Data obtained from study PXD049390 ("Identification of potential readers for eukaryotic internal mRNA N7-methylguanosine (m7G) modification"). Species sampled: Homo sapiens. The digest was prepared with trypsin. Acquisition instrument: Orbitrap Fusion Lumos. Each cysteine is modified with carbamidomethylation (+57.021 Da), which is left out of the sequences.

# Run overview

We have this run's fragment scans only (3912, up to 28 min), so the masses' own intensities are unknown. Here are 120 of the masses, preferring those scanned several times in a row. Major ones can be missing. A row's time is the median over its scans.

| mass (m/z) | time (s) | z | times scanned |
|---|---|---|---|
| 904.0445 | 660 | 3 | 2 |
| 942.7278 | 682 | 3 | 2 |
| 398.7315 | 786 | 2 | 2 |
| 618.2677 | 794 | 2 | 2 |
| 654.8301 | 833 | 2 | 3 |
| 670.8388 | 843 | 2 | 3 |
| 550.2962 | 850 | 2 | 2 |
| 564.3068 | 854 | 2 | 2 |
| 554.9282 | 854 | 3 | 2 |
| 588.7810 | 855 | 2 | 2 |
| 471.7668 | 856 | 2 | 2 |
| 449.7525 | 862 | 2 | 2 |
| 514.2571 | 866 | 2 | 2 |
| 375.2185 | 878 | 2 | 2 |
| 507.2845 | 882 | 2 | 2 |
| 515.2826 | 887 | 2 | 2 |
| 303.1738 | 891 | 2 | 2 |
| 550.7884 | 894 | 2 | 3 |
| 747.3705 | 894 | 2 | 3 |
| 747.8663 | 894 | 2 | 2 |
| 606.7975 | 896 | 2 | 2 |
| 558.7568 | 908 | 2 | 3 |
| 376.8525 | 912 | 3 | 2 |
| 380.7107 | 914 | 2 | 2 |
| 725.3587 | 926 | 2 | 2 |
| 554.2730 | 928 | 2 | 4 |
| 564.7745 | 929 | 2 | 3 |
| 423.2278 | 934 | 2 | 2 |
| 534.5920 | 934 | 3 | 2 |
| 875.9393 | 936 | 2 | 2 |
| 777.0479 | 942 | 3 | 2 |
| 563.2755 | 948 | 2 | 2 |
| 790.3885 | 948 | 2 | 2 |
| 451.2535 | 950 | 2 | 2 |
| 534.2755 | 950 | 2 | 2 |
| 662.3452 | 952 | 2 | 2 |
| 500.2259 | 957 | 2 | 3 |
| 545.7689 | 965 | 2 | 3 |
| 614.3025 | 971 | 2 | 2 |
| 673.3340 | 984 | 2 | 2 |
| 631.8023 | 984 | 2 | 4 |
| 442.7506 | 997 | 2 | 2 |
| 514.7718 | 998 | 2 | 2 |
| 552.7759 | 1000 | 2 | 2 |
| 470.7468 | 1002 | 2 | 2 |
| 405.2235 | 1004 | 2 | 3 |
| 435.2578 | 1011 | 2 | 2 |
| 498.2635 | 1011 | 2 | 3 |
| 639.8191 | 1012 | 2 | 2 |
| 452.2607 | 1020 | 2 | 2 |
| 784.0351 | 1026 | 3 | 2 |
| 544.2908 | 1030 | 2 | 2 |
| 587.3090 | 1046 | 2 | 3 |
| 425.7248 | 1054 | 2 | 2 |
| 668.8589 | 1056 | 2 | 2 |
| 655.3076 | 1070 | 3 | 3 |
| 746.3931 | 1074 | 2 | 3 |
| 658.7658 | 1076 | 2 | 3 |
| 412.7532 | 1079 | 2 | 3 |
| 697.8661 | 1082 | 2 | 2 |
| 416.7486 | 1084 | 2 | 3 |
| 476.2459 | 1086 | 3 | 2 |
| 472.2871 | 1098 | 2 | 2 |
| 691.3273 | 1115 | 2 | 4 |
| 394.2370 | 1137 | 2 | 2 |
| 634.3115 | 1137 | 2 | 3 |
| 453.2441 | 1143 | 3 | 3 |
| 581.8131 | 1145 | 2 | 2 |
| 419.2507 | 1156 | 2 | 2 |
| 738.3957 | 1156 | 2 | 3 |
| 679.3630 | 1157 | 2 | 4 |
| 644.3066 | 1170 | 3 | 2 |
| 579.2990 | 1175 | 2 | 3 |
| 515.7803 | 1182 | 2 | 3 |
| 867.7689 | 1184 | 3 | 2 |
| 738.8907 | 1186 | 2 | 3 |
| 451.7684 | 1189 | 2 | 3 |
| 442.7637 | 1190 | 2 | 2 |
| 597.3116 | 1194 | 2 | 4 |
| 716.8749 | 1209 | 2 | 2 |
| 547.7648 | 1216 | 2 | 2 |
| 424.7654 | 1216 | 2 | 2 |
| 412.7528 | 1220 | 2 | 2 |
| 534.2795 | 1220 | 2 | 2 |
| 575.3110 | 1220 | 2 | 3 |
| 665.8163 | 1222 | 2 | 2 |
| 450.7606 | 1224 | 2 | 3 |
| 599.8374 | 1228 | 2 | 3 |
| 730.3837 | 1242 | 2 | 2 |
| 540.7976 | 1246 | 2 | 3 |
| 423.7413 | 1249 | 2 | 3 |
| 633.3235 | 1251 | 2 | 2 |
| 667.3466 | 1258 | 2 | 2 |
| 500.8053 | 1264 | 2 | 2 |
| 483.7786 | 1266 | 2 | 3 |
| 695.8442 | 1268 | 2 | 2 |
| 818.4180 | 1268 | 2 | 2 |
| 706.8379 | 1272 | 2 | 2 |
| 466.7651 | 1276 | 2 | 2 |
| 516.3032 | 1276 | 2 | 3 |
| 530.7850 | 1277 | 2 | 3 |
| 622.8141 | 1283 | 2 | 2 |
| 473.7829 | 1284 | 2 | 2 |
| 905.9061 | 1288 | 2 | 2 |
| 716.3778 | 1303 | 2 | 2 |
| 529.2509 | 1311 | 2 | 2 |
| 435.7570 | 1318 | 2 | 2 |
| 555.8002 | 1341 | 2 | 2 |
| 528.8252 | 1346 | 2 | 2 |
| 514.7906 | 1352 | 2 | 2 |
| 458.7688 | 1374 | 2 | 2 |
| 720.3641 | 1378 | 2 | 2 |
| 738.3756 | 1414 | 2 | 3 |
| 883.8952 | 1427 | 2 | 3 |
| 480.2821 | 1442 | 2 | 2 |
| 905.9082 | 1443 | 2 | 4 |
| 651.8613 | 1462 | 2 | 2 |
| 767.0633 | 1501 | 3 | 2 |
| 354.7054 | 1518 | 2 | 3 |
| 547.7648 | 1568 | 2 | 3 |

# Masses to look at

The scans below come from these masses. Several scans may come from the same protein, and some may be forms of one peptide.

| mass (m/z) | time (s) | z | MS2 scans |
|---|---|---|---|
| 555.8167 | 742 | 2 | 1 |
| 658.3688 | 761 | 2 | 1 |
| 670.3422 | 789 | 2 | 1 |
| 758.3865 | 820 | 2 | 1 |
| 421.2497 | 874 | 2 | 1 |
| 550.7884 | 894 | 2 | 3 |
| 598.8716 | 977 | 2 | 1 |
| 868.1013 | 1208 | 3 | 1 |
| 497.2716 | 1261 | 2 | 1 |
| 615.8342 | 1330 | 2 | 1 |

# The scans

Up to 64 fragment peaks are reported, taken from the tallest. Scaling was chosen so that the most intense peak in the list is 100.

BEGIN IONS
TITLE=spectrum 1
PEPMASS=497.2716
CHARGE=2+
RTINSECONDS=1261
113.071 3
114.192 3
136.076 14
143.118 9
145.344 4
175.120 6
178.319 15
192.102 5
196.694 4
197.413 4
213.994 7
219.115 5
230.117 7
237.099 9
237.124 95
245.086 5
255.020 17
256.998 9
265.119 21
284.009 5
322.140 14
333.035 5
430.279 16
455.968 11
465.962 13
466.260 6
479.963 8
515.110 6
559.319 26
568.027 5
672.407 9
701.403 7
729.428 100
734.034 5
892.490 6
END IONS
Plausible peptides:
- TYPSKIER 0.85
Source protein: Isoform 6 of Titin (TTN, Q8WZ42-6)
Peak assignments: 175.120 = y1, 729.428 = y6, 892.490 = y7, 265.119 = b2, 237.124 = a2, 136.076 = imm(Y)

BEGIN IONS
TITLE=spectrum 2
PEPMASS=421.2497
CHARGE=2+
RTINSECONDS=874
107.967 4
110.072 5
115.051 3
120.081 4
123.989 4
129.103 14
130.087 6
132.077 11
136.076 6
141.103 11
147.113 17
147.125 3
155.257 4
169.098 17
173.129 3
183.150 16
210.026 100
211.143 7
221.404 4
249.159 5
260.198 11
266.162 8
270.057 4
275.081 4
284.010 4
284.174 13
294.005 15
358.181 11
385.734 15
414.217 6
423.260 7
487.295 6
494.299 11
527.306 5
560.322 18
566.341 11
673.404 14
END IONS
Plausible peptides:
- APIYLHK 0.90
Source protein: Transcription initiation factor TFIID subunit 1 (TAF1, P21675)
Peak assignments: 147.113 = y1, 284.174 = y2, 560.322 = y4, 673.404 = y5, 385.734 = y6^2, 169.098 = b2, 129.103 = y1-H2O, 130.087 = y1-NH3, 266.162 = y2-H2O, 141.103 = a2, 414.217 = internal-YLH, 487.295 = internal-PIYL, 110.072 = imm(H), 136.076 = imm(Y)

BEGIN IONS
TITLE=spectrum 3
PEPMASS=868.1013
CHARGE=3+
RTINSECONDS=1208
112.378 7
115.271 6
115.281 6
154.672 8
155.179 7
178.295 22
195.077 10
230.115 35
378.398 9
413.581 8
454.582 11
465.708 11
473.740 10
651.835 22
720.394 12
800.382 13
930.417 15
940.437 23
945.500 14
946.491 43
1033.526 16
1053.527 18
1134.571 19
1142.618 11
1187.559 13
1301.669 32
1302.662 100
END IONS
Plausible peptides:
- TQPSSGVDSAVGTLPATSPQ(deam)STSVQAK 0.80
- TQPSSGVDSAVGTLPATSPQSTSVQ(deam)AK 0.05
The peaks do not settle the modification site.
Source protein: Treacle protein (TCOF1, Q13428)
Peak assignments for the leading candidate: 720.394 = y7, 946.491 = y9, 1033.526 = y10, 1134.571 = y11, 1302.662 = y13, 651.835 = y13^2, 230.115 = b2, 930.417 = b10, 1187.559 = b13

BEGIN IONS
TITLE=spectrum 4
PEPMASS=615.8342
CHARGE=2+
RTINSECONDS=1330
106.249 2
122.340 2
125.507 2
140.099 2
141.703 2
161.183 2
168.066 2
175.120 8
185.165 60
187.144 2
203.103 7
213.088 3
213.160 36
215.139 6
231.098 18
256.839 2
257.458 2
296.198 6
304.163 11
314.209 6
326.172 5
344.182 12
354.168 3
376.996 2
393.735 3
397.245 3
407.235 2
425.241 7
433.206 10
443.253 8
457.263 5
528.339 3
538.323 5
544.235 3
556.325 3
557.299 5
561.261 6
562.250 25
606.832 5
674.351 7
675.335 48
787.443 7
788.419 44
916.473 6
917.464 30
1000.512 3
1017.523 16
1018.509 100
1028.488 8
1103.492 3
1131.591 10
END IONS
Plausible peptides:
- VLTELLEQ(deam)ER 0.99
Source protein: Treacle protein (TCOF1, Q13428)
Peak assignments: 175.120 = y1, 304.163 = y2, 433.206 = y3, 562.250 = y4, 675.335 = y5, 788.419 = y6, 917.464 = y7, 1018.509 = y8, 1131.591 = y9, 213.160 = b2, 314.209 = b3, 443.253 = b4, 544.235 = y4-H2O, 557.299 = y9-H2O^2, 296.198 = b3-H2O, 425.241 = b4-H2O, 538.323 = b5-H2O, 185.165 = a2, 606.832 = p-H2O^2, 187.144 = internal-LT-CO, 203.103 = internal-TE-CO, 213.088 = internal-TE-H2O, 215.139 = internal-LT, 231.098 = internal-TE, 326.172 = internal-LTE-H2O, 344.182 = internal-LTE

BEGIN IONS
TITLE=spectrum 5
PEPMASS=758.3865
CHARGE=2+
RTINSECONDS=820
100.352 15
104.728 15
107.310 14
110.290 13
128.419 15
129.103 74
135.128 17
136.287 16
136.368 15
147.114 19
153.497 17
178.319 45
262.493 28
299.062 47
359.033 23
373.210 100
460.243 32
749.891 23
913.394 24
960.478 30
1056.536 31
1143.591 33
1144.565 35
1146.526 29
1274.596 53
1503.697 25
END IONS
Plausible peptides:
- KLGAGEGGEASVSPEK 0.90
Source protein: Treacle protein (TCOF1, Q13428)
Peak assignments: 147.114 = y1, 373.210 = y3, 460.243 = y4, 960.478 = y10, 1146.526 = y12, 1274.596 = y14, 1056.536 = b12, 129.103 = y1-H2O

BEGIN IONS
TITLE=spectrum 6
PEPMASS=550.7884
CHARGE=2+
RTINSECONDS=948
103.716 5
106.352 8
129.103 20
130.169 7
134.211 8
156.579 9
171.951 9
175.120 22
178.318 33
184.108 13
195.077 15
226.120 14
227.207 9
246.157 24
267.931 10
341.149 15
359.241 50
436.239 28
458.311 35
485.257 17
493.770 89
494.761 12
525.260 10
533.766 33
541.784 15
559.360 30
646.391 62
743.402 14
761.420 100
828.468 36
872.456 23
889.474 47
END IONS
Plausible peptides:
- NPQN(deam)STVLAR 0.95
Source protein: Treacle protein (TCOF1, Q13428)
Peak assignments: 175.120 = y1, 246.157 = y2, 359.241 = y3, 458.311 = y4, 559.360 = y5, 646.391 = y6, 761.420 = y7, 889.474 = y8, 493.770 = y9^2, 743.402 = y7-H2O, 872.456 = y8-NH3, 436.239 = y8-H2O^2, 485.257 = y9-NH3^2, 195.077 = b2-NH3, 184.108 = a2, 541.784 = p-H2O^2, 226.120 = internal-PQ, 341.149 = internal-PQN(deam)

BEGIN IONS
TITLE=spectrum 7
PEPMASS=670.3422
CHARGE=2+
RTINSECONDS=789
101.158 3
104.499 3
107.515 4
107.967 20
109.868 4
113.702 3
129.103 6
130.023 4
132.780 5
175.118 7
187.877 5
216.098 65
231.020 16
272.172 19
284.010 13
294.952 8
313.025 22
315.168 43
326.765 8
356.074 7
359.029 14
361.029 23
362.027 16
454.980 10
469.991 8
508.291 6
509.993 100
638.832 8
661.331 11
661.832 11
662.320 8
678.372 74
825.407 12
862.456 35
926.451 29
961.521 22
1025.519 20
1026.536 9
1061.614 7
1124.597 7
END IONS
Plausible peptides:
- TNVVTM(ox)PTAHPR 0.99
Source protein: Treacle protein (TCOF1, Q13428)
Peak assignments: 175.118 = y1, 272.172 = y2, 678.372 = y6, 825.407 = y7, 926.451 = y8, 1025.519 = y9, 1124.597 = y10, 216.098 = b2, 315.168 = b3, 662.320 = b6, 862.456 = y8-CH4SO, 961.521 = y9-CH4SO, 661.331 = p-H2O^2, 661.832 = p-NH3^2

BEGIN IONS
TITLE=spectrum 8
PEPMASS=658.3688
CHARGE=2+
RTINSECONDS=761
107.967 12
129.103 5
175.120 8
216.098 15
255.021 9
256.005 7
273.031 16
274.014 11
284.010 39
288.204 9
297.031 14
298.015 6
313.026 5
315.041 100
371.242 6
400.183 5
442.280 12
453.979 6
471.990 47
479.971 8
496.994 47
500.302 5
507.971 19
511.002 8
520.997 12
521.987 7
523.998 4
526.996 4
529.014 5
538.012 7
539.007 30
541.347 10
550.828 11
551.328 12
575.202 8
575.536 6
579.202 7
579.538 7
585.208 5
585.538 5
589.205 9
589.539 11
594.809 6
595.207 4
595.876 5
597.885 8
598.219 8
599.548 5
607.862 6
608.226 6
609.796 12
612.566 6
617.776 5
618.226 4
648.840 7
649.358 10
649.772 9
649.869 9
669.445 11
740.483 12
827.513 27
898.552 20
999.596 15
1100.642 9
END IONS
Plausible peptides:
- TNTTASAKVAPVR 0.99
Source protein: Treacle protein (TCOF1, Q13428)
Peak assignments: 175.120 = y1, 371.242 = y3, 442.280 = y4, 541.347 = y5, 669.445 = y6, 740.483 = y7, 827.513 = y8, 898.552 = y9, 999.596 = y10, 500.302 = y10^2, 1100.642 = y11, 550.828 = y11^2, 216.098 = b2, 400.183 = b4-H2O, 551.328 = y11^2 M+1

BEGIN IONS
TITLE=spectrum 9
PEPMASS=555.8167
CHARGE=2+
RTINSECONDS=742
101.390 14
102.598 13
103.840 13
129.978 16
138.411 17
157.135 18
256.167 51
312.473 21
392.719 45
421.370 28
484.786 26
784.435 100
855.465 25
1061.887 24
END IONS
Plausible peptides:
- AALAPAKESPR 0.90
Source protein: Treacle protein (TCOF1, Q13428)
Peak assignments: 784.435 = y7, 392.719 = y7^2, 855.465 = y8, 484.786 = y9^2, 256.167 = b3

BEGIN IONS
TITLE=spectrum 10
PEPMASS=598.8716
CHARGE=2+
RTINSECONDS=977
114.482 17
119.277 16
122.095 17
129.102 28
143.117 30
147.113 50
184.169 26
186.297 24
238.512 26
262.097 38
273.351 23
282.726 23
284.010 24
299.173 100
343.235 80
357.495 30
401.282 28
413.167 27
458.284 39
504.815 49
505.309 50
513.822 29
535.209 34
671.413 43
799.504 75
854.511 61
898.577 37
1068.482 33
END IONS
Plausible peptides:
- GLQVKAASVPVK 0.99
Source protein: Treacle protein (TCOF1, Q13428)
Peak assignments: 147.113 = y1, 343.235 = y3, 671.413 = y7, 799.504 = y8, 898.577 = y9, 513.822 = y10^2, 299.173 = b3, 854.511 = b9, 129.102 = y1-H2O, 504.815 = y10-H2O^2, 505.309 = y10-NH3^2, 143.117 = a2

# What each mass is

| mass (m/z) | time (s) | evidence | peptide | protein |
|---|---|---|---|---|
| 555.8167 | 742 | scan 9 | AALAPAKESPR | TCOF1 |
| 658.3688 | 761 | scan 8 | TNTTASAKVAPVR | TCOF1 |
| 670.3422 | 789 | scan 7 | TNVVTM(ox)PTAHPR | TCOF1 |
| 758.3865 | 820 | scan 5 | KLGAGEGGEASVSPEK | TCOF1 |
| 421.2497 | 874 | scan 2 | APIYLHK | TAF1 |
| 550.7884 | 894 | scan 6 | NPQN(deam)STVLAR | TCOF1 |
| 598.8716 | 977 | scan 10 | GLQVKAASVPVK | TCOF1 |
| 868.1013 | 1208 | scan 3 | TQPSSGVDSAVGTLPATSPQ(deam)STSVQAK (site uncertain) | TCOF1 |
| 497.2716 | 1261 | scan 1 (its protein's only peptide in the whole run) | TYPSKIER | TTN (rests on one peptide) |
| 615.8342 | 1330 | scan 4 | VLTELLEQ(deam)ER | TCOF1 |

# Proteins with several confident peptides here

- Scans 3, 4, 5, 6, 7, 8, 9 and 10: 8 peptides of Treacle protein (TCOF1, Q13428). These scans cover residues 648-660, 721-732, 833-842, 898-908, 1019-1030, 1094-1120, 1318-1327 and 1366-1381 of its 1488 residues.